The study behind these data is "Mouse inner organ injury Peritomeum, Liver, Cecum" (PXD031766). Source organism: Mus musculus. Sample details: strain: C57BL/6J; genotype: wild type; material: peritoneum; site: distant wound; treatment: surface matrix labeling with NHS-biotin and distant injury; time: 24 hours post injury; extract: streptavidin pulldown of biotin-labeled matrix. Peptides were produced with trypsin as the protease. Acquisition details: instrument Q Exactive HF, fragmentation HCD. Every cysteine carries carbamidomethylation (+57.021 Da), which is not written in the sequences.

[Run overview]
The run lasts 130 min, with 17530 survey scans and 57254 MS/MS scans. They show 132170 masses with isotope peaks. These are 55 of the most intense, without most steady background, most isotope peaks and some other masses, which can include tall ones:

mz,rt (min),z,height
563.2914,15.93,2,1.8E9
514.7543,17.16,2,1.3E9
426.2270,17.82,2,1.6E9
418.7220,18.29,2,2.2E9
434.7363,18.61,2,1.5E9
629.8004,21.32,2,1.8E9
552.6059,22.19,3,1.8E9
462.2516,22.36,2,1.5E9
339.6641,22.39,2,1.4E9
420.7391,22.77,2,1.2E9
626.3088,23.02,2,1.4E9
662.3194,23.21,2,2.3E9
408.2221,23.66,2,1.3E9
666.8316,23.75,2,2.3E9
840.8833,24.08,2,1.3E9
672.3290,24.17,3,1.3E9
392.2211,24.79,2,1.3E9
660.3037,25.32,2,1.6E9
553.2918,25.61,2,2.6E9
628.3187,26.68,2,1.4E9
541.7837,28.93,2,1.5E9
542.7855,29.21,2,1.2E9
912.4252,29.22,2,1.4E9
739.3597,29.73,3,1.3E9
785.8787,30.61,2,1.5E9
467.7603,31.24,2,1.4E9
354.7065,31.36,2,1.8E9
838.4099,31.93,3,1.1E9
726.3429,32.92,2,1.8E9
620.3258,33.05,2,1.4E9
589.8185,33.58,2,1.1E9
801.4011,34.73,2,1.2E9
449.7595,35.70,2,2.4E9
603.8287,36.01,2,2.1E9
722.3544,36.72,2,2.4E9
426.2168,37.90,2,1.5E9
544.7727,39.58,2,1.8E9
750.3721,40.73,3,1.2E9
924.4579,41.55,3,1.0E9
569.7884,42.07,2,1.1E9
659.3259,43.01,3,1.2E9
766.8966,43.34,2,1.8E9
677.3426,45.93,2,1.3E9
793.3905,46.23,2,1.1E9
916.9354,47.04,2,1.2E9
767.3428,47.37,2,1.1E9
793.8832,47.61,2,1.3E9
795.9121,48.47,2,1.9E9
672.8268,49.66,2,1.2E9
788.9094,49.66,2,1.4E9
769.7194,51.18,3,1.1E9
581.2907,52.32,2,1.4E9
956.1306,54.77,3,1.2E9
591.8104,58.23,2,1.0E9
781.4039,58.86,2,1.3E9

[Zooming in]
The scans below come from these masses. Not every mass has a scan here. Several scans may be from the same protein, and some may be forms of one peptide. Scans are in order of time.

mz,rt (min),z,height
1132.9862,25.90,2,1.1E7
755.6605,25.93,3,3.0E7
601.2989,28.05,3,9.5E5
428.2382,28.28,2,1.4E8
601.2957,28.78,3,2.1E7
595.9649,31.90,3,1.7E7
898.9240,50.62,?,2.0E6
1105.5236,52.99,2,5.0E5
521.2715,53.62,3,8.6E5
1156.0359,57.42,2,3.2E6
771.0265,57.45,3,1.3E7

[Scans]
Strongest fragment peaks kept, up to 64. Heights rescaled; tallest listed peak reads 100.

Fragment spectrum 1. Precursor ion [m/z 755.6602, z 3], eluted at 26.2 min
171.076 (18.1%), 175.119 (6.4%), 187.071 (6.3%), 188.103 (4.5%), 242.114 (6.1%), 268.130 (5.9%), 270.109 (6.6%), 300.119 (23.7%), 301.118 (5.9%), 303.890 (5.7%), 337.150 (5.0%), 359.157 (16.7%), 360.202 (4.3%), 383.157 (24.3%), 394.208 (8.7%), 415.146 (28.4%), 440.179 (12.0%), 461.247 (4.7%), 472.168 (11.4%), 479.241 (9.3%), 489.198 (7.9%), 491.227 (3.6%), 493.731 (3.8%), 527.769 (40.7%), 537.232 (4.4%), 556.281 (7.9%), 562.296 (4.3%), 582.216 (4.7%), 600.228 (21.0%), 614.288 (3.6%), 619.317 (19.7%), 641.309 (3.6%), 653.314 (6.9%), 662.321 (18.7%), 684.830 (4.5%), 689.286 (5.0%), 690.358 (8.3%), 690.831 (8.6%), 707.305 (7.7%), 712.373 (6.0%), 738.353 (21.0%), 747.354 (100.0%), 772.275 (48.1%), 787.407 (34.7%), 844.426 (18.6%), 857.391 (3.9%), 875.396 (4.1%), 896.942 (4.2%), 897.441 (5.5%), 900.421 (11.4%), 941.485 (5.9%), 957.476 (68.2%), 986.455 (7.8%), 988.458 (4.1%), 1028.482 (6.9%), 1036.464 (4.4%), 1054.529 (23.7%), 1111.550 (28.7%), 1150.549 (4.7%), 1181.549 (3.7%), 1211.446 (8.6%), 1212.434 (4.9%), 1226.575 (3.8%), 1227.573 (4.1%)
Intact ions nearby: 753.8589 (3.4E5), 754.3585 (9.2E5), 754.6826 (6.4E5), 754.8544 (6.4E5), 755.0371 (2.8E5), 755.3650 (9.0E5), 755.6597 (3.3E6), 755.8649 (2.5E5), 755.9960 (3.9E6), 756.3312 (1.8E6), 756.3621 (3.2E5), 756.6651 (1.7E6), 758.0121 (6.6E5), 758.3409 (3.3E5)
What it could be:
- GDP[Oxidation]GEDGQP[Oxidation]GPDGPP[Oxidation]GPAGTTGQR (confidence 60%)
- another sequence or form (confidence 40%)
Ion assignments:
171.076 (18.1%) [P[Oxidation]G internal], 175.119 (6.4%) [y1], 187.071 (6.3%) [GE internal], 188.103 (4.5%) [none], 242.114 (6.1%) [QP[Oxidation] internal], 268.130 (5.9%) [P[Oxidation]GP internal], 270.109 (6.6%) [GPD internal], 300.119 (23.7%) [P[Oxidation]GE internal], 301.118 (5.9%) [none], 303.890 (5.7%) [none], 337.150 (5.0%) [none], 359.157 (16.7%) [none], 360.202 (4.3%) [y3], 383.157 (24.3%) [P[Oxidation]GPD internal], 394.208 (8.7%) [y8²⁺], 415.146 (28.4%) [DP[Oxidation]GE internal], 440.179 (12.0%) [P[Oxidation]GPDG internal], 461.247 (4.7%) [y4], 472.168 (11.4%) [b5], 479.241 (9.3%) [y10²⁺], 489.198 (7.9%) [none], 491.227 (3.6%) [none], 493.731 (3.8%) [none], 527.769 (40.7%) [y11²⁺], 537.232 (4.4%) [P[Oxidation]GPDGP internal], 556.281 (7.9%) [y12²⁺], 562.296 (4.3%) [y5], 582.216 (4.7%) [none], 600.228 (21.0%) [P[Oxidation]GEDGQ internal], 614.288 (3.6%) [none], 619.317 (19.7%) [y6], 641.309 (3.6%) [none], 653.314 (6.9%) [y14-H2O²⁺], 662.321 (18.7%) [y14²⁺], 684.830 (4.5%) [none], 689.286 (5.0%) [none], 690.358 (8.3%) [y7], 690.831 (8.6%) [y15²⁺], 707.305 (7.7%) [none], 712.373 (6.0%) [none], 738.353 (21.0%) [y16-H2O²⁺], 747.354 (100.0%) [y16²⁺], 772.275 (48.1%) [b8], 787.407 (34.7%) [y8], 844.426 (18.6%) [y9], 857.391 (3.9%) [none], 875.396 (4.1%) [none], 896.942 (4.2%) [none], 897.441 (5.5%) [none], 900.421 (11.4%) [none], 941.485 (5.9%) [none], 957.476 (68.2%) [y10], 986.455 (7.8%) [none], 988.458 (4.1%) [none], 1028.482 (6.9%) [none], 1036.464 (4.4%) [none], 1054.529 (23.7%) [y11], 1111.550 (28.7%) [y12], 1150.549 (4.7%) [none], 1181.549 (3.7%) [none], 1211.446 (8.6%) [b13], 1212.434 (4.9%) [none], 1226.575 (3.8%) [y13], 1227.573 (4.1%) [y13 M+1]

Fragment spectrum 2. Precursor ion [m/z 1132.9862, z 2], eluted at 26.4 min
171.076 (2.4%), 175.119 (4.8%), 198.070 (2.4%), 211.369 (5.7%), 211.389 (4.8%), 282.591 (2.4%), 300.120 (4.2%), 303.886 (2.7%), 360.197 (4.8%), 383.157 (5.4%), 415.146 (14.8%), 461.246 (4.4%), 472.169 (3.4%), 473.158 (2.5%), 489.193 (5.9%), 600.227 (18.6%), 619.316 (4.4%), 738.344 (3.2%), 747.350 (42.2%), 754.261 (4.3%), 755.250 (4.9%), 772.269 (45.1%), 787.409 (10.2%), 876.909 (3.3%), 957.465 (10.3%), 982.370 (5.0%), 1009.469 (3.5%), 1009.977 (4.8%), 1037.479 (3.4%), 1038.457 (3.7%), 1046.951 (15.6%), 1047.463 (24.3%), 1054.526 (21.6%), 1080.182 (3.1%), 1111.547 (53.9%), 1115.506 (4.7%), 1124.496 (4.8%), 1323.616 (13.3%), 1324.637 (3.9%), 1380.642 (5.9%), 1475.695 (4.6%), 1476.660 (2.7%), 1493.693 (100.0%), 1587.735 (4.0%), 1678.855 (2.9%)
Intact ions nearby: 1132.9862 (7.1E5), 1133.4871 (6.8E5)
What it could be:
- GDP[Oxidation]GEDGQP[Oxidation]GPDGPP[Oxidation]GPAGTTGQR (confidence 70%)
- another sequence or form (confidence 30%)
Ion assignments:
171.076 (2.4%) [P[Oxidation]G internal], 175.119 (4.8%) [y1], 198.070 (2.4%) [none], 211.369 (5.7%) [none], 211.389 (4.8%) [none], 282.591 (2.4%) [none], 300.120 (4.2%) [P[Oxidation]GE internal], 303.886 (2.7%) [none], 360.197 (4.8%) [y3], 383.157 (5.4%) [P[Oxidation]GPD internal], 415.146 (14.8%) [DP[Oxidation]GE internal], 461.246 (4.4%) [y4], 472.169 (3.4%) [b5], 473.158 (2.5%) [none], 489.193 (5.9%) [none], 600.227 (18.6%) [P[Oxidation]GEDGQ internal], 619.316 (4.4%) [y6], 738.344 (3.2%) [y16-H2O²⁺], 747.350 (42.2%) [y16²⁺], 754.261 (4.3%) [b8-H2O], 755.250 (4.9%) [b8-NH3], 772.269 (45.1%) [b8], 787.409 (10.2%) [y8], 876.909 (3.3%) [none], 957.465 (10.3%) [y10], 982.370 (5.0%) [none], 1009.469 (3.5%) [none], 1009.977 (4.8%) [none], 1037.479 (3.4%) [none], 1038.457 (3.7%) [y22-NH3²⁺], 1046.951 (15.6%) [y22²⁺], 1047.463 (24.3%) [none], 1054.526 (21.6%) [y11], 1080.182 (3.1%) [none], 1111.547 (53.9%) [y12], 1115.506 (4.7%) [none], 1124.496 (4.8%) [none], 1323.616 (13.3%) [y14], 1324.637 (3.9%) [none], 1380.642 (5.9%) [y15], 1475.695 (4.6%) [y16-H2O], 1476.660 (2.7%) [y16-NH3], 1493.693 (100.0%) [y16], 1587.735 (4.0%) [none], 1678.855 (2.9%) [none]

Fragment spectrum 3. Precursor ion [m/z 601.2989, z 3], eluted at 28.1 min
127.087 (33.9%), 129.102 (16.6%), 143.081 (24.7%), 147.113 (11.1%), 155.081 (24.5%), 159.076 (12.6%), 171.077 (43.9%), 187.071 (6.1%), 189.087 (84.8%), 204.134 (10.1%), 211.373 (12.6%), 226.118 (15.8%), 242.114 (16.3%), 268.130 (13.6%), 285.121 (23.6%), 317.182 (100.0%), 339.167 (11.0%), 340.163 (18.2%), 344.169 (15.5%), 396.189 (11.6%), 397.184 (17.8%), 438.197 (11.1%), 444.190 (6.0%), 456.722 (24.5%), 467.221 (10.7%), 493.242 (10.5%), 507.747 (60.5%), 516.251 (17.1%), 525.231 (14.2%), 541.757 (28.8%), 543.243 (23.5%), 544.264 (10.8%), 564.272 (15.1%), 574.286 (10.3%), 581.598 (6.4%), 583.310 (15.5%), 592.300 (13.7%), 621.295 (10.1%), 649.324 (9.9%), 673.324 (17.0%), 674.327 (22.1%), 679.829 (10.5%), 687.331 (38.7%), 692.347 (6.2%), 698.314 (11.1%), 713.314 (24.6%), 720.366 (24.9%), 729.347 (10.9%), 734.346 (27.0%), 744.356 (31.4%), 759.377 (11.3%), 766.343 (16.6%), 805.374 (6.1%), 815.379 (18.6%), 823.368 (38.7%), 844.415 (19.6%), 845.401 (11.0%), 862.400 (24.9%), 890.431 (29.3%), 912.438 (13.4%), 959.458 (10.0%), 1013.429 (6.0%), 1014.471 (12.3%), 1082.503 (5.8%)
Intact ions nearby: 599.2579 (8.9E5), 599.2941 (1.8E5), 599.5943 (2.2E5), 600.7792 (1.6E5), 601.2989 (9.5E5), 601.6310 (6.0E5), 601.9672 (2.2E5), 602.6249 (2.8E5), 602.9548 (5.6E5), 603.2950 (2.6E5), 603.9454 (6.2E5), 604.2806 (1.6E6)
What it could be:
- VGPP[Oxidation]GPAGAP[Oxidation]GPAGP[Oxidation]AGEP[Oxidation]GK (confidence 65%)
- another sequence or form (confidence 35%)
Ion assignments:
127.087 (33.9%) [none], 129.102 (16.6%) [a2], 143.081 (24.7%) [none], 147.113 (11.1%) [y1], 155.081 (24.5%) [none], 159.076 (12.6%) [none], 171.077 (43.9%) [none], 187.071 (6.1%) [none], 189.087 (84.8%) [none], 204.134 (10.1%) [y2], 211.373 (12.6%) [none], 226.118 (15.8%) [GPA internal], 242.114 (16.3%) [GAP[Oxidation] internal], 268.130 (13.6%) [GPP[Oxidation] internal], 285.121 (23.6%) [none], 317.182 (100.0%) [y3], 339.167 (11.0%) [P[Oxidation]GPA internal], 340.163 (18.2%) [none], 344.169 (15.5%) [y7²⁺], 396.189 (11.6%) [P[Oxidation]GPAG internal], 397.184 (17.8%) [none], 438.197 (11.1%) [none], 444.190 (6.0%) [none], 456.722 (24.5%) [y10²⁺], 467.221 (10.7%) [P[Oxidation]GPAGA internal], 493.242 (10.5%) [PP[Oxidation]GPAG internal], 507.747 (60.5%) [none], 516.251 (17.1%) [none], 525.231 (14.2%) [none], 541.757 (28.8%) [y12²⁺], 543.243 (23.5%) [none], 544.264 (10.8%) [none], 564.272 (15.1%) [none], 574.286 (10.3%) [y6], 581.598 (6.4%) [none], 583.310 (15.5%) [none], 592.300 (13.7%) [b7], 621.295 (10.1%) [none], 649.324 (9.9%) [b8], 673.324 (17.0%) [none], 674.327 (22.1%) [none], 679.829 (10.5%) [none], 687.331 (38.7%) [y7], 692.347 (6.2%) [none], 698.314 (11.1%) [none], 713.314 (24.6%) [none], 720.366 (24.9%) [b9], 729.347 (10.9%) [none], 734.346 (27.0%) [none], 744.356 (31.4%) [y8], 759.377 (11.3%) [none], 766.343 (16.6%) [y18-NH3²⁺], 805.374 (6.1%) [none], 815.379 (18.6%) [y9], 823.368 (38.7%) [none], 844.415 (19.6%) [none], 845.401 (11.0%) [none], 862.400 (24.9%) [none], 890.431 (29.3%) [b11], 912.438 (13.4%) [y10], 959.458 (10.0%) [none], 1013.429 (6.0%) [none], 1014.471 (12.3%) [none], 1082.503 (5.8%) [y12]

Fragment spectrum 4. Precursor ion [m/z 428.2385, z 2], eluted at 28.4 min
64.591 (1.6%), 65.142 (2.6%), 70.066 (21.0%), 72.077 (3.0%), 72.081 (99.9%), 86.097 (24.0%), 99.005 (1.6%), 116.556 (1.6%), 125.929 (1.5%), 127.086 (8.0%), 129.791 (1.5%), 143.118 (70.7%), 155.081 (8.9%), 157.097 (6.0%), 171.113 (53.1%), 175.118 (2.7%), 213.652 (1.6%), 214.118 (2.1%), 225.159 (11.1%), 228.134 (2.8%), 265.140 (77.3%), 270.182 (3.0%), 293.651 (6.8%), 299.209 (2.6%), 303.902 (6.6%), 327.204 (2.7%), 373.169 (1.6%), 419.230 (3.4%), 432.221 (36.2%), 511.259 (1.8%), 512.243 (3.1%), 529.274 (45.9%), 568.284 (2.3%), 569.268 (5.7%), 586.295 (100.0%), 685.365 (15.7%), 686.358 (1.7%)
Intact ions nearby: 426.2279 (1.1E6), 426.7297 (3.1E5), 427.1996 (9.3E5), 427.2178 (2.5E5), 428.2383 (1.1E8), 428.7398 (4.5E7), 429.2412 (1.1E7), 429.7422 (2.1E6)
What it could be:
- GLVGPP[Oxidation]GSR (confidence 70%)
- another sequence or form (confidence 30%)
Ion assignments:
64.591 (1.6%) [none], 65.142 (2.6%) [none], 70.066 (21.0%) [immonium P], 72.077 (3.0%) [none], 72.081 (99.9%) [immonium V], 86.097 (24.0%) [immonium L/I], 99.005 (1.6%) [none], 116.556 (1.6%) [none], 125.929 (1.5%) [none], 127.086 (8.0%) [GP-CO internal], 129.791 (1.5%) [none], 143.118 (70.7%) [a2], 155.081 (8.9%) [GP internal], 157.097 (6.0%) [VG internal], 171.113 (53.1%) [b2], 175.118 (2.7%) [y1], 213.652 (1.6%) [none], 214.118 (2.1%) [none], 225.159 (11.1%) [none], 228.134 (2.8%) [none], 265.140 (77.3%) [y5²⁺], 270.182 (3.0%) [b3], 293.651 (6.8%) [y6²⁺], 299.209 (2.6%) [a4], 303.902 (6.6%) [none], 327.204 (2.7%) [b4], 373.169 (1.6%) [none], 419.230 (3.4%) [p-H2O²⁺], 432.221 (36.2%) [y4], 511.259 (1.8%) [y5-H2O], 512.243 (3.1%) [y5-NH3], 529.274 (45.9%) [y5], 568.284 (2.3%) [y6-H2O], 569.268 (5.7%) [y6-NH3], 586.295 (100.0%) [y6], 685.365 (15.7%) [y7], 686.358 (1.7%) [none]

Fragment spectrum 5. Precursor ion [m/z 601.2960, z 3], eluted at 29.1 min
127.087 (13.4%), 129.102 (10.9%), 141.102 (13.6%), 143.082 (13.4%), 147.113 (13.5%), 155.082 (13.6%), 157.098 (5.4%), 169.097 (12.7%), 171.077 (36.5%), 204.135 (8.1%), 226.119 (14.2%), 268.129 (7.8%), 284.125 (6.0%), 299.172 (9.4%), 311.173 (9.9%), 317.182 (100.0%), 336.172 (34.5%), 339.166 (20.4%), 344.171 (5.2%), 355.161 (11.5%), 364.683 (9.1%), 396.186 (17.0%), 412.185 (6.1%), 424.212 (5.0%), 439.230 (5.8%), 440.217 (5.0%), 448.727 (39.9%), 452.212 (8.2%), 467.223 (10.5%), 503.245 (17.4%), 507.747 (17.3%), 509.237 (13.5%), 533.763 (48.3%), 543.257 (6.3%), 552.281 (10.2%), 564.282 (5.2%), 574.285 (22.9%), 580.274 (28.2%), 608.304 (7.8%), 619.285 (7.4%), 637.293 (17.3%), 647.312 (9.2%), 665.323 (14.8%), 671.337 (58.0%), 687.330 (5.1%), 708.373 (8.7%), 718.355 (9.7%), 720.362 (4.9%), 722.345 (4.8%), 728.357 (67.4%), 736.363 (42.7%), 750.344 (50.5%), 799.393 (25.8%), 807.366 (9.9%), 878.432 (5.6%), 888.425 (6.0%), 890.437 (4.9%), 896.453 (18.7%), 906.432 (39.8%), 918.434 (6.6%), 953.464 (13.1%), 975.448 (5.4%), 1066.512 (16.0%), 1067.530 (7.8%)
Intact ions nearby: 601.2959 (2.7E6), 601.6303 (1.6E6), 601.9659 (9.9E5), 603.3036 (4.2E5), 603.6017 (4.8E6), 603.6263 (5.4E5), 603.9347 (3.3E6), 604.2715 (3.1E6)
What it could be:
- VGP[Oxidation]P[Oxidation]GPAGAP[Oxidation]GPAGPAGEP[Oxidation]GK (confidence 65%)
- VGPP[Oxidation]GP[Oxidation]AGAP[Oxidation]GPAGPAGEP[Oxidation]GK (confidence 5%)
- another sequence or form (confidence 30%)
Ion assignments, assuming the first:
127.087 (13.4%) [GP-CO internal], 129.102 (10.9%) [a2], 141.102 (13.6%) [PA-CO internal], 143.082 (13.4%) [GP[Oxidation]-CO internal], 147.113 (13.5%) [y1], 155.082 (13.6%) [GP internal], 157.098 (5.4%) [b2], 169.097 (12.7%) [PA internal], 171.077 (36.5%) [GP[Oxidation] internal], 204.135 (8.1%) [y2], 226.119 (14.2%) [GPA internal], 268.129 (7.8%) [P[Oxidation]GP internal], 284.125 (6.0%) [GP[Oxidation]P[Oxidation] internal], 299.172 (9.4%) [y3-H2O], 311.173 (9.9%) [none], 317.182 (100.0%) [y3], 336.172 (34.5%) [y7²⁺], 339.166 (20.4%) [P[Oxidation]GPA internal], 344.171 (5.2%) [none], 355.161 (11.5%) [PAGE internal], 364.683 (9.1%) [y8²⁺], 396.186 (17.0%) [P[Oxidation]GPAG internal], 412.185 (6.1%) [none], 424.212 (5.0%) [none], 439.230 (5.8%) [none], 440.217 (5.0%) [b5], 448.727 (39.9%) [y10²⁺], 452.212 (8.2%) [P[Oxidation]P[Oxidation]GPA internal], 467.223 (10.5%) [P[Oxidation]GPAGA internal], 503.245 (17.4%) [y5], 507.747 (17.3%) [none], 509.237 (13.5%) [P[Oxidation]P[Oxidation]GPAG internal], 533.763 (48.3%) [y12²⁺], 543.257 (6.3%) [none], 552.281 (10.2%) [none], 564.282 (5.2%) [none], 574.285 (22.9%) [y6], 580.274 (28.2%) [none], 608.304 (7.8%) [b7], 619.285 (7.4%) [none], 637.293 (17.3%) [none], 647.312 (9.2%) [b8-H2O], 665.323 (14.8%) [b8], 671.337 (58.0%) [y7], 687.330 (5.1%) [none], 708.373 (8.7%) [none], 718.355 (9.7%) [b9-H2O], 720.362 (4.9%) [none], 722.345 (4.8%) [none], 728.357 (67.4%) [y8], 736.363 (42.7%) [b9], 750.344 (50.5%) [none], 799.393 (25.8%) [y9], 807.366 (9.9%) [none], 878.432 (5.6%) [y10-H2O], 888.425 (6.0%) [b11-H2O], 890.437 (4.9%) [none], 896.453 (18.7%) [y10], 906.432 (39.8%) [b11], 918.434 (6.6%) [none], 953.464 (13.1%) [y11], 975.448 (5.4%) [none], 1066.512 (16.0%) [y12], 1067.530 (7.8%) [none]

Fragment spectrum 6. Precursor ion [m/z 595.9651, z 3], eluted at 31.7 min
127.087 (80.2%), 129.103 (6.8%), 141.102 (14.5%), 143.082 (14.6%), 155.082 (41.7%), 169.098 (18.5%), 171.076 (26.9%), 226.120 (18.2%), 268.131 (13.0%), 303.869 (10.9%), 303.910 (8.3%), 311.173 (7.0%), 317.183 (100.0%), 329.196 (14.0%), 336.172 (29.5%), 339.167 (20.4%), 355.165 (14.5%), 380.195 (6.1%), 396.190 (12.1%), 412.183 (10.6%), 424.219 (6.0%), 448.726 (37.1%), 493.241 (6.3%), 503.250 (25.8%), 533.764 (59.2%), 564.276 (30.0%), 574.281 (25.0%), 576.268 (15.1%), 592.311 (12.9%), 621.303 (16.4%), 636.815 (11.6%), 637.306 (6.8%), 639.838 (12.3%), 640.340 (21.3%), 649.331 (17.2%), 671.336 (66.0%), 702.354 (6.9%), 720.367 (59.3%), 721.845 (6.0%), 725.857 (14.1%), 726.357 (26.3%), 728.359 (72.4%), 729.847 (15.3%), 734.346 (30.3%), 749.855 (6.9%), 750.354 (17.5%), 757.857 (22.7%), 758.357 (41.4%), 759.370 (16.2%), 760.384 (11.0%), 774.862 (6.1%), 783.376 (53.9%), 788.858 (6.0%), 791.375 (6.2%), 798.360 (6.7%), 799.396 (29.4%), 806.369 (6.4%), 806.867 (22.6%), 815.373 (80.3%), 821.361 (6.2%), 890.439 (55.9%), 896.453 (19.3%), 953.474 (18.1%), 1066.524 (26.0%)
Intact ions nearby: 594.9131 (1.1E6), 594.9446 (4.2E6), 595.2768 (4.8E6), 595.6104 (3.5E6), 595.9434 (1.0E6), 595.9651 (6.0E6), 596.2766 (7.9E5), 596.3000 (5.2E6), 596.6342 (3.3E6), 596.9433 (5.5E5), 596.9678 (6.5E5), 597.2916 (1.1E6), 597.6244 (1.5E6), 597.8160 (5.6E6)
What it could be:
- VGPP[Oxidation]GPAGAP[Oxidation]GPAGPAGEP[Oxidation]GK (confidence 65%)
- another sequence or form (confidence 35%)
Ion assignments:
127.087 (80.2%) [GP-CO internal], 129.103 (6.8%) [a2], 141.102 (14.5%) [PA-CO internal], 143.082 (14.6%) [P[Oxidation]G-CO internal], 155.082 (41.7%) [GP internal], 169.098 (18.5%) [PA internal], 171.076 (26.9%) [P[Oxidation]G internal], 226.120 (18.2%) [GPA internal], 268.131 (13.0%) [GPP[Oxidation] internal], 303.869 (10.9%) [none], 303.910 (8.3%) [none], 311.173 (7.0%) [none], 317.183 (100.0%) [y3], 329.196 (14.0%) [none], 336.172 (29.5%) [y7²⁺], 339.167 (20.4%) [P[Oxidation]GPA internal], 355.165 (14.5%) [PAGE internal], 380.195 (6.1%) [none], 396.190 (12.1%) [P[Oxidation]GPAG internal], 412.183 (10.6%) [none], 424.219 (6.0%) [b5], 448.726 (37.1%) [y10²⁺], 493.241 (6.3%) [PP[Oxidation]GPAG internal], 503.250 (25.8%) [y5], 533.764 (59.2%) [y12²⁺], 564.276 (30.0%) [none], 574.281 (25.0%) [y6], 576.268 (15.1%) [none], 592.311 (12.9%) [b7], 621.303 (16.4%) [none], 636.815 (11.6%) [none], 637.306 (6.8%) [none], 639.838 (12.3%) [none], 640.340 (21.3%) [none], 649.331 (17.2%) [b8], 671.336 (66.0%) [y7], 702.354 (6.9%) [b9-H2O], 720.367 (59.3%) [b9], 721.845 (6.0%) [none], 725.857 (14.1%) [none], 726.357 (26.3%) [none], 728.359 (72.4%) [y8], 729.847 (15.3%) [none], 734.346 (30.3%) [none], 749.855 (6.9%) [none], 750.354 (17.5%) [none], 757.857 (22.7%) [none], 758.357 (41.4%) [y18-NH3²⁺], 759.370 (16.2%) [none], 760.384 (11.0%) [none], 774.862 (6.1%) [none], 783.376 (53.9%) [none], 788.858 (6.0%) [none], 791.375 (6.2%) [none], 798.360 (6.7%) [none], 799.396 (29.4%) [y9], 806.369 (6.4%) [none], 806.867 (22.6%) [none], 815.373 (80.3%) [none], 821.361 (6.2%) [none], 890.439 (55.9%) [b11], 896.453 (19.3%) [y10], 953.474 (18.1%) [y11], 1066.524 (26.0%) [y12]

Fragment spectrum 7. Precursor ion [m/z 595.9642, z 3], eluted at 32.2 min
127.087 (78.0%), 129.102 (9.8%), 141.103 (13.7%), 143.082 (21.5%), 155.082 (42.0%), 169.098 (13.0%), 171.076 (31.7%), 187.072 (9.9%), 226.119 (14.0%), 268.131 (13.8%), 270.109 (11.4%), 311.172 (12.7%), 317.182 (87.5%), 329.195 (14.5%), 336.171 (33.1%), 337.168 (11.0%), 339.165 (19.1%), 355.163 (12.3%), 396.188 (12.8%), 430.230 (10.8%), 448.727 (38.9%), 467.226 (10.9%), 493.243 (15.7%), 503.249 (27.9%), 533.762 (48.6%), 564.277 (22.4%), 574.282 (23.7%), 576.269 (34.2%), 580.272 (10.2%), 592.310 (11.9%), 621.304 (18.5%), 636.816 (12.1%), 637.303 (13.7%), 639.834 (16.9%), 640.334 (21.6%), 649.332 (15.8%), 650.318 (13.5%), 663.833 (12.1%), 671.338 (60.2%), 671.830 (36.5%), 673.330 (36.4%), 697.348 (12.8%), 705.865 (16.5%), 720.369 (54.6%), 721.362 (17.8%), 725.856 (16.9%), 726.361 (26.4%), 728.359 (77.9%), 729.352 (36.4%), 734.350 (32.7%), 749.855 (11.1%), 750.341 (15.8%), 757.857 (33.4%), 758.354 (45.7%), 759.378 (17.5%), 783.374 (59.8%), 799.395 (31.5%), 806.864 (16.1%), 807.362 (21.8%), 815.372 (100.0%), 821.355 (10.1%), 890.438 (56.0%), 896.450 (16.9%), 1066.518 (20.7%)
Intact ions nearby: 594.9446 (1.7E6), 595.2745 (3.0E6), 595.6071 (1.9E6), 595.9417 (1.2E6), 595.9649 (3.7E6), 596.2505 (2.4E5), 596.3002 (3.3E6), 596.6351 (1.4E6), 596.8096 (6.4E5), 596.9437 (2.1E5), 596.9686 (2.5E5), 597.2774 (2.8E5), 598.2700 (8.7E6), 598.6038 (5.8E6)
What it could be:
- VGPP[Oxidation]GPAGAP[Oxidation]GPAGPAGEP[Oxidation]GK (confidence 65%)
- another sequence or form (confidence 35%)
Ion assignments:
127.087 (78.0%) [GP-CO internal], 129.102 (9.8%) [a2], 141.103 (13.7%) [PA-CO internal], 143.082 (21.5%) [P[Oxidation]G-CO internal], 155.082 (42.0%) [GP internal], 169.098 (13.0%) [PA internal], 171.076 (31.7%) [P[Oxidation]G internal], 187.072 (9.9%) [GE internal], 226.119 (14.0%) [GPA internal], 268.131 (13.8%) [GPP[Oxidation] internal], 270.109 (11.4%) [none], 311.172 (12.7%) [none], 317.182 (87.5%) [y3], 329.195 (14.5%) [none], 336.171 (33.1%) [y7²⁺], 337.168 (11.0%) [none], 339.165 (19.1%) [P[Oxidation]GPA internal], 355.163 (12.3%) [PAGE internal], 396.188 (12.8%) [P[Oxidation]GPAG internal], 430.230 (10.8%) [none], 448.727 (38.9%) [y10²⁺], 467.226 (10.9%) [P[Oxidation]GPAGA internal], 493.243 (15.7%) [PP[Oxidation]GPAG internal], 503.249 (27.9%) [y5], 533.762 (48.6%) [y12²⁺], 564.277 (22.4%) [none], 574.282 (23.7%) [y6], 576.269 (34.2%) [none], 580.272 (10.2%) [none], 592.310 (11.9%) [b7], 621.304 (18.5%) [none], 636.816 (12.1%) [none], 637.303 (13.7%) [none], 639.834 (16.9%) [none], 640.334 (21.6%) [none], 649.332 (15.8%) [b8], 650.318 (13.5%) [none], 663.833 (12.1%) [none], 671.338 (60.2%) [y7], 671.830 (36.5%) [none], 673.330 (36.4%) [y16-NH3²⁺], 697.348 (12.8%) [none], 705.865 (16.5%) [none], 720.369 (54.6%) [b9], 721.362 (17.8%) [none], 725.856 (16.9%) [none], 726.361 (26.4%) [none], 728.359 (77.9%) [y8], 729.352 (36.4%) [none], 734.350 (32.7%) [none], 749.855 (11.1%) [none], 750.341 (15.8%) [none], 757.857 (33.4%) [none], 758.354 (45.7%) [y18-NH3²⁺], 759.378 (17.5%) [none], 783.374 (59.8%) [none], 799.395 (31.5%) [y9], 806.864 (16.1%) [none], 807.362 (21.8%) [none], 815.372 (100.0%) [none], 821.355 (10.1%) [none], 890.438 (56.0%) [b11], 896.450 (16.9%) [y10], 1066.518 (20.7%) [y12]

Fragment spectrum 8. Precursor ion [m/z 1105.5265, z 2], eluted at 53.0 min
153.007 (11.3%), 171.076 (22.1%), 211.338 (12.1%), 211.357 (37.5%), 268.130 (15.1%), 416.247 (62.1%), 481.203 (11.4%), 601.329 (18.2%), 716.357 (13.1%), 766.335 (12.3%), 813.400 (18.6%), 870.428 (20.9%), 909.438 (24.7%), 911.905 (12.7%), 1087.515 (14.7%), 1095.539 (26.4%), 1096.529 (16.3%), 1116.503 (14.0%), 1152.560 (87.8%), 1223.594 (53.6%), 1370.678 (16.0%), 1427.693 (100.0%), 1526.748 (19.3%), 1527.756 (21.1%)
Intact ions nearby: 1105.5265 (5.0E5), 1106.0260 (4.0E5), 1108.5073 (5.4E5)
What it could be:
- GENGPTGAVGFAGPQGPDGQP[Oxidation]GVK (confidence 40%)
- another sequence or form (confidence 60%)
Ion assignments:
153.007 (11.3%) [none], 171.076 (22.1%) [P[Oxidation]G internal], 211.338 (12.1%) [none], 211.357 (37.5%) [none], 268.130 (15.1%) [none], 416.247 (62.1%) [y4], 481.203 (11.4%) [none], 601.329 (18.2%) [y6], 716.357 (13.1%) [y7], 766.335 (12.3%) [b9-NH3], 813.400 (18.6%) [y8], 870.428 (20.9%) [y9], 909.438 (24.7%) [none], 911.905 (12.7%) [none], 1087.515 (14.7%) [none], 1095.539 (26.4%) [y11], 1096.529 (16.3%) [p-H2O²⁺], 1116.503 (14.0%) [none], 1152.560 (87.8%) [y12], 1223.594 (53.6%) [y13], 1370.678 (16.0%) [y14], 1427.693 (100.0%) [y15], 1526.748 (19.3%) [y16], 1527.756 (21.1%) [y16 M+1]

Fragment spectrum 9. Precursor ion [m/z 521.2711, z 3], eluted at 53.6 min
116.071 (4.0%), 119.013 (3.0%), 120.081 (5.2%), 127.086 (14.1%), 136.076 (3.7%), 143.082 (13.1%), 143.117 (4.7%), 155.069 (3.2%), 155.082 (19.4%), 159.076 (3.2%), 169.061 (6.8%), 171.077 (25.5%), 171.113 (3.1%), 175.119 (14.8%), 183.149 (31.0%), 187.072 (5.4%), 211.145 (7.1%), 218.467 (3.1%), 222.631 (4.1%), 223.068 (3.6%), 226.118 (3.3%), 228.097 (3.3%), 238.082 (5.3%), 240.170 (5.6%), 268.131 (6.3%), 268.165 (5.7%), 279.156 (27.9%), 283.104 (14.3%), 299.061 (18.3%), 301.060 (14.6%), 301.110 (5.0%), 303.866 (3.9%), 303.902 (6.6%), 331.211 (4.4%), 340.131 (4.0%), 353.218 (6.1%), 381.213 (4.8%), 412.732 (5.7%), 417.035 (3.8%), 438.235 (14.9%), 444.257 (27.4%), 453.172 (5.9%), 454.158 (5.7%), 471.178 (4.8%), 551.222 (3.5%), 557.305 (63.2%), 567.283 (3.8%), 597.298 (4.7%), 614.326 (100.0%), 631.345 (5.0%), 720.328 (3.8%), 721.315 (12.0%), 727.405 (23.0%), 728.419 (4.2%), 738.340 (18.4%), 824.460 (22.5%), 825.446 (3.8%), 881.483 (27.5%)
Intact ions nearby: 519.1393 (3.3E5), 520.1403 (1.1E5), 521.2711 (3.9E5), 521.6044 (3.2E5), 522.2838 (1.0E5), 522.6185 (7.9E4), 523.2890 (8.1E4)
What it could be:
- EGNP[Oxidation]GPLGPIGP[Oxidation]P[Oxidation]GVR (confidence 75%)
- another sequence or form (confidence 25%)
Ion assignments:
116.071 (4.0%) [none], 119.013 (3.0%) [none], 120.081 (5.2%) [none], 127.086 (14.1%) [GP-CO internal], 136.076 (3.7%) [none], 143.082 (13.1%) [P[Oxidation]G-CO internal], 143.117 (4.7%) [LG-CO internal], 155.069 (3.2%) [none], 155.082 (19.4%) [GP internal], 159.076 (3.2%) [a2], 169.061 (6.8%) [b2-H2O], 171.077 (25.5%) [P[Oxidation]G internal], 171.113 (3.1%) [LG internal], 175.119 (14.8%) [y1], 183.149 (31.0%) [PL-CO internal], 187.072 (5.4%) [b2], 211.145 (7.1%) [PL internal], 218.467 (3.1%) [none], 222.631 (4.1%) [y4²⁺], 223.068 (3.6%) [none], 226.118 (3.3%) [none], 228.097 (3.3%) [NP[Oxidation] internal], 238.082 (5.3%) [none], 240.170 (5.6%) [none], 268.131 (6.3%) [P[Oxidation]GP internal], 268.165 (5.7%) [GPL internal], 279.156 (27.9%) [y5²⁺], 283.104 (14.3%) [b3-H2O], 299.061 (18.3%) [none], 301.060 (14.6%) [none], 301.110 (5.0%) [b3], 303.866 (3.9%) [none], 303.902 (6.6%) [none], 331.211 (4.4%) [y3], 340.131 (4.0%) [none], 353.218 (6.1%) [none], 381.213 (4.8%) [P[Oxidation]GPL internal], 412.732 (5.7%) [y8²⁺], 417.035 (3.8%) [none], 438.235 (14.9%) [P[Oxidation]GPLG internal], 444.257 (27.4%) [y4], 453.172 (5.9%) [b5-H2O], 454.158 (5.7%) [b5-NH3], 471.178 (4.8%) [b5], 551.222 (3.5%) [none], 557.305 (63.2%) [y5], 567.283 (3.8%) [none], 597.298 (4.7%) [y6-NH3], 614.326 (100.0%) [y6], 631.345 (5.0%) [y13²⁺], 720.328 (3.8%) [b8-H2O], 721.315 (12.0%) [b8-NH3], 727.405 (23.0%) [y7], 728.419 (4.2%) [none], 738.340 (18.4%) [b8], 824.460 (22.5%) [y8], 825.446 (3.8%) [none], 881.483 (27.5%) [y9]

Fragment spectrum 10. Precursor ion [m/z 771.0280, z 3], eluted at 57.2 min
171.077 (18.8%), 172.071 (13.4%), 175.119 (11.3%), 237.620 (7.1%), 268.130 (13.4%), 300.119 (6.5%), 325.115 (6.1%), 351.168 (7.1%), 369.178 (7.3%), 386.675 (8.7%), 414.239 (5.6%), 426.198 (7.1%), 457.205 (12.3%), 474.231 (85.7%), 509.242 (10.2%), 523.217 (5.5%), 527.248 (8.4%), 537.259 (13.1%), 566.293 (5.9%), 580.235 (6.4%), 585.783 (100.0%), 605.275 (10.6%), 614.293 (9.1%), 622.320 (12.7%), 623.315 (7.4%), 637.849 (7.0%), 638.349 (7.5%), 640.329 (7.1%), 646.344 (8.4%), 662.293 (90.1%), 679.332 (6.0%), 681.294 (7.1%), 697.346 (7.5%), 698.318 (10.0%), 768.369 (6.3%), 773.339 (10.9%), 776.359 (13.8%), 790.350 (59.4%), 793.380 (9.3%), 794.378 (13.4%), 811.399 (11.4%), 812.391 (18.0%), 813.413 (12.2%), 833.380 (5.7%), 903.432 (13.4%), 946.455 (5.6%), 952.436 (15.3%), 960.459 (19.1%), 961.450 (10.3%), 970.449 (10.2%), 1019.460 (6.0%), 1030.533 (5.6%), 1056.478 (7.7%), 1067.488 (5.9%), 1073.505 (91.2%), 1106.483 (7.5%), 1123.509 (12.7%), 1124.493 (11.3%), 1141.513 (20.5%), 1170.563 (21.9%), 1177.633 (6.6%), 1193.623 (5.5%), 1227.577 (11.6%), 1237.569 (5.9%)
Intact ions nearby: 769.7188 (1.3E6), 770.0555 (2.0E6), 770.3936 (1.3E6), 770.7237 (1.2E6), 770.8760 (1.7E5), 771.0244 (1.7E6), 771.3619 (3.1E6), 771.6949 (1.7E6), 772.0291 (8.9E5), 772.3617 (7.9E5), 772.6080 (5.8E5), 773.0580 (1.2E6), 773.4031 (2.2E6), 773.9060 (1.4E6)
What it could be:
- GNP[Oxidation]GPTGTIGDTGPP[Oxidation]GLQGMP[Oxidation]GER (confidence 70%)
- another sequence or form (confidence 30%)
Ion assignments:
171.077 (18.8%) [P[Oxidation]G internal], 172.071 (13.4%) [b2], 175.119 (11.3%) [y1], 237.620 (7.1%) [y4²⁺], 268.130 (13.4%) [P[Oxidation]GP internal], 300.119 (6.5%) [P[Oxidation]GE internal], 325.115 (6.1%) [b4-NH3], 351.168 (7.1%) [none], 369.178 (7.3%) [P[Oxidation]GPT internal], 386.675 (8.7%) [y7-H2O²⁺], 414.239 (5.6%) [none], 426.198 (7.1%) [P[Oxidation]GPTG internal], 457.205 (12.3%) [y4-NH3], 474.231 (85.7%) [y4], 509.242 (10.2%) [none], 523.217 (5.5%) [b6-NH3], 527.248 (8.4%) [P[Oxidation]GPTGT internal], 537.259 (13.1%) [y10²⁺], 566.293 (5.9%) [PP[Oxidation]GLQG internal], 580.235 (6.4%) [b7-NH3], 585.783 (100.0%) [y11²⁺], 605.275 (10.6%) [y5], 614.293 (9.1%) [y12²⁺], 622.320 (12.7%) [none], 623.315 (7.4%) [none], 637.849 (7.0%) [none], 638.349 (7.5%) [none], 640.329 (7.1%) [none], 646.344 (8.4%) [none], 662.293 (90.1%) [y6], 679.332 (6.0%) [none], 681.294 (7.1%) [b8-NH3], 697.346 (7.5%) [none], 698.318 (10.0%) [b8], 768.369 (6.3%) [none], 773.339 (10.9%) [none], 776.359 (13.8%) [none], 790.350 (59.4%) [y7], 793.380 (9.3%) [b9-H2O], 794.378 (13.4%) [b9-NH3], 811.399 (11.4%) [b9], 812.391 (18.0%) [none], 813.413 (12.2%) [none], 833.380 (5.7%) [none], 903.432 (13.4%) [y8], 946.455 (5.6%) [none], 952.436 (15.3%) [none], 960.459 (19.1%) [y9], 961.450 (10.3%) [none], 970.449 (10.2%) [none], 1019.460 (6.0%) [none], 1030.533 (5.6%) [none], 1056.478 (7.7%) [y10-NH3], 1067.488 (5.9%) [none], 1073.505 (91.2%) [y10], 1106.483 (7.5%) [none], 1123.509 (12.7%) [b13-H2O], 1124.493 (11.3%) [b13-NH3], 1141.513 (20.5%) [b13], 1170.563 (21.9%) [y11], 1177.633 (6.6%) [none], 1193.623 (5.5%) [none], 1227.577 (11.6%) [y12], 1237.569 (5.9%) [none]

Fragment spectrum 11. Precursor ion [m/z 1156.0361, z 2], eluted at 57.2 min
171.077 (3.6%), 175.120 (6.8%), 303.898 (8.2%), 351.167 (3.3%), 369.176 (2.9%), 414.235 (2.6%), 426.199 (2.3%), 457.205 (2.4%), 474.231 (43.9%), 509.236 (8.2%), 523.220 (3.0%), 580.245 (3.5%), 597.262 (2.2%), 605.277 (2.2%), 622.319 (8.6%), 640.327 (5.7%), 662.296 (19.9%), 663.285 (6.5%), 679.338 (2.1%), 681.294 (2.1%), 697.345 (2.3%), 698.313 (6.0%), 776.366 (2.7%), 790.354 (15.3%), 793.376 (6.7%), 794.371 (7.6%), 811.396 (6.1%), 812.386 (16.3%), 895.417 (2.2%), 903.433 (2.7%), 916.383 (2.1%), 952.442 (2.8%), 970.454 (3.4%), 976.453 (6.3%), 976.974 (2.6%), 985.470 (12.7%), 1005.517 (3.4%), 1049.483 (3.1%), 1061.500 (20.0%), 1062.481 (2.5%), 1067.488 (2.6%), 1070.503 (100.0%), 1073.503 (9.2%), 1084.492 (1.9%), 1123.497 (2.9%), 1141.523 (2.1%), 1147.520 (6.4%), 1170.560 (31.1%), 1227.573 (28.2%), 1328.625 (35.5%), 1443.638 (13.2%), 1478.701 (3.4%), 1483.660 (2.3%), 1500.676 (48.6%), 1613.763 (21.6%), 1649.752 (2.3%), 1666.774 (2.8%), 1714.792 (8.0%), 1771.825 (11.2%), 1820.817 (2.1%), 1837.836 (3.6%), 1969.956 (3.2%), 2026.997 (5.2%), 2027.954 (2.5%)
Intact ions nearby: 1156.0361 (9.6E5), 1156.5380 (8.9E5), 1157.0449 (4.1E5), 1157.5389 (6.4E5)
What it could be:
- GNP[Oxidation]GPTGTIGDTGPP[Oxidation]GLQGMP[Oxidation]GER (confidence 75%)
- another sequence or form (confidence 25%)
Ion assignments:
171.077 (3.6%) [P[Oxidation]G internal], 175.120 (6.8%) [y1], 303.898 (8.2%) [none], 351.167 (3.3%) [none], 369.176 (2.9%) [P[Oxidation]GPT internal], 414.235 (2.6%) [none], 426.199 (2.3%) [P[Oxidation]GPTG internal], 457.205 (2.4%) [y4-NH3], 474.231 (43.9%) [y4], 509.236 (8.2%) [none], 523.220 (3.0%) [b6-NH3], 580.245 (3.5%) [b7-NH3], 597.262 (2.2%) [b7], 605.277 (2.2%) [y5], 622.319 (8.6%) [none], 640.327 (5.7%) [none], 662.296 (19.9%) [y6], 663.285 (6.5%) [none], 679.338 (2.1%) [none], 681.294 (2.1%) [b8-NH3], 697.345 (2.3%) [none], 698.313 (6.0%) [b8], 776.366 (2.7%) [none], 790.354 (15.3%) [y7], 793.376 (6.7%) [b9-H2O], 794.371 (7.6%) [b9-NH3], 811.396 (6.1%) [b9], 812.386 (16.3%) [none], 895.417 (2.2%) [none], 903.433 (2.7%) [y8], 916.383 (2.1%) [none], 952.442 (2.8%) [none], 970.454 (3.4%) [none], 976.453 (6.3%) [y20-H2O²⁺], 976.974 (2.6%) [none], 985.470 (12.7%) [y20²⁺], 1005.517 (3.4%) [none], 1049.483 (3.1%) [none], 1061.500 (20.0%) [y22-H2O²⁺], 1062.481 (2.5%) [none], 1067.488 (2.6%) [none], 1070.503 (100.0%) [y22²⁺], 1073.503 (9.2%) [y10], 1084.492 (1.9%) [b12], 1123.497 (2.9%) [b13-H2O], 1141.523 (2.1%) [b13], 1147.520 (6.4%) [p-NH3²⁺], 1170.560 (31.1%) [y11], 1227.573 (28.2%) [y12], 1328.625 (35.5%) [y13], 1443.638 (13.2%) [y14], 1478.701 (3.4%) [none], 1483.660 (2.3%) [y15-NH3], 1500.676 (48.6%) [y15], 1613.763 (21.6%) [y16], 1649.752 (2.3%) [none], 1666.774 (2.8%) [none], 1714.792 (8.0%) [y17], 1771.825 (11.2%) [y18], 1820.817 (2.1%) [b20-NH3], 1837.836 (3.6%) [b20], 1969.956 (3.2%) [y20], 2026.997 (5.2%) [none], 2027.954 (2.5%) [none]

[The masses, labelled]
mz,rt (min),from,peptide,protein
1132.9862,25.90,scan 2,GDP[Oxidation]GEDGQP[Oxidation]GPDGPP[Oxidation]GPAGTTGQR (uncertain),"Col5a2, if the peptide is right"
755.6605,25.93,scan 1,GDP[Oxidation]GEDGQP[Oxidation]GPDGPP[Oxidation]GPAGTTGQR (uncertain),"Col5a2, if the peptide is right"
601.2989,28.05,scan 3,VGPP[Oxidation]GPAGAP[Oxidation]GPAGP[Oxidation]AGEP[Oxidation]GK (uncertain),"Col5a2, if the peptide is right"
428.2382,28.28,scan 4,GLVGPP[Oxidation]GSR (uncertain),"Col5a2 (or a close relative), if the peptide is right"
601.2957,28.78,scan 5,VGP[Oxidation]P[Oxidation]GPAGAP[Oxidation]GPAGPAGEP[Oxidation]GK (uncertain),"Col5a2, if the peptide is right"
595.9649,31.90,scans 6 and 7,VGPP[Oxidation]GPAGAP[Oxidation]GPAGPAGEP[Oxidation]GK (uncertain),"Col5a2, if the peptide is right"
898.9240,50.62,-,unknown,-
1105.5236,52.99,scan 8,GENGPTGAVGFAGPQGPDGQP[Oxidation]GVK (only a guess),"Col5a2, if the peptide is right"
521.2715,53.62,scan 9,EGNP[Oxidation]GPLGPIGP[Oxidation]P[Oxidation]GVR (uncertain),"Col5a2, if the peptide is right"
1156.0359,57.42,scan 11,GNP[Oxidation]GPTGTIGDTGPP[Oxidation]GLQGMP[Oxidation]GER (uncertain),"Col5a2, if the peptide is right"
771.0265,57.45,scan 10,GNP[Oxidation]GPTGTIGDTGPP[Oxidation]GLQGMP[Oxidation]GER (uncertain),"Col5a2, if the peptide is right"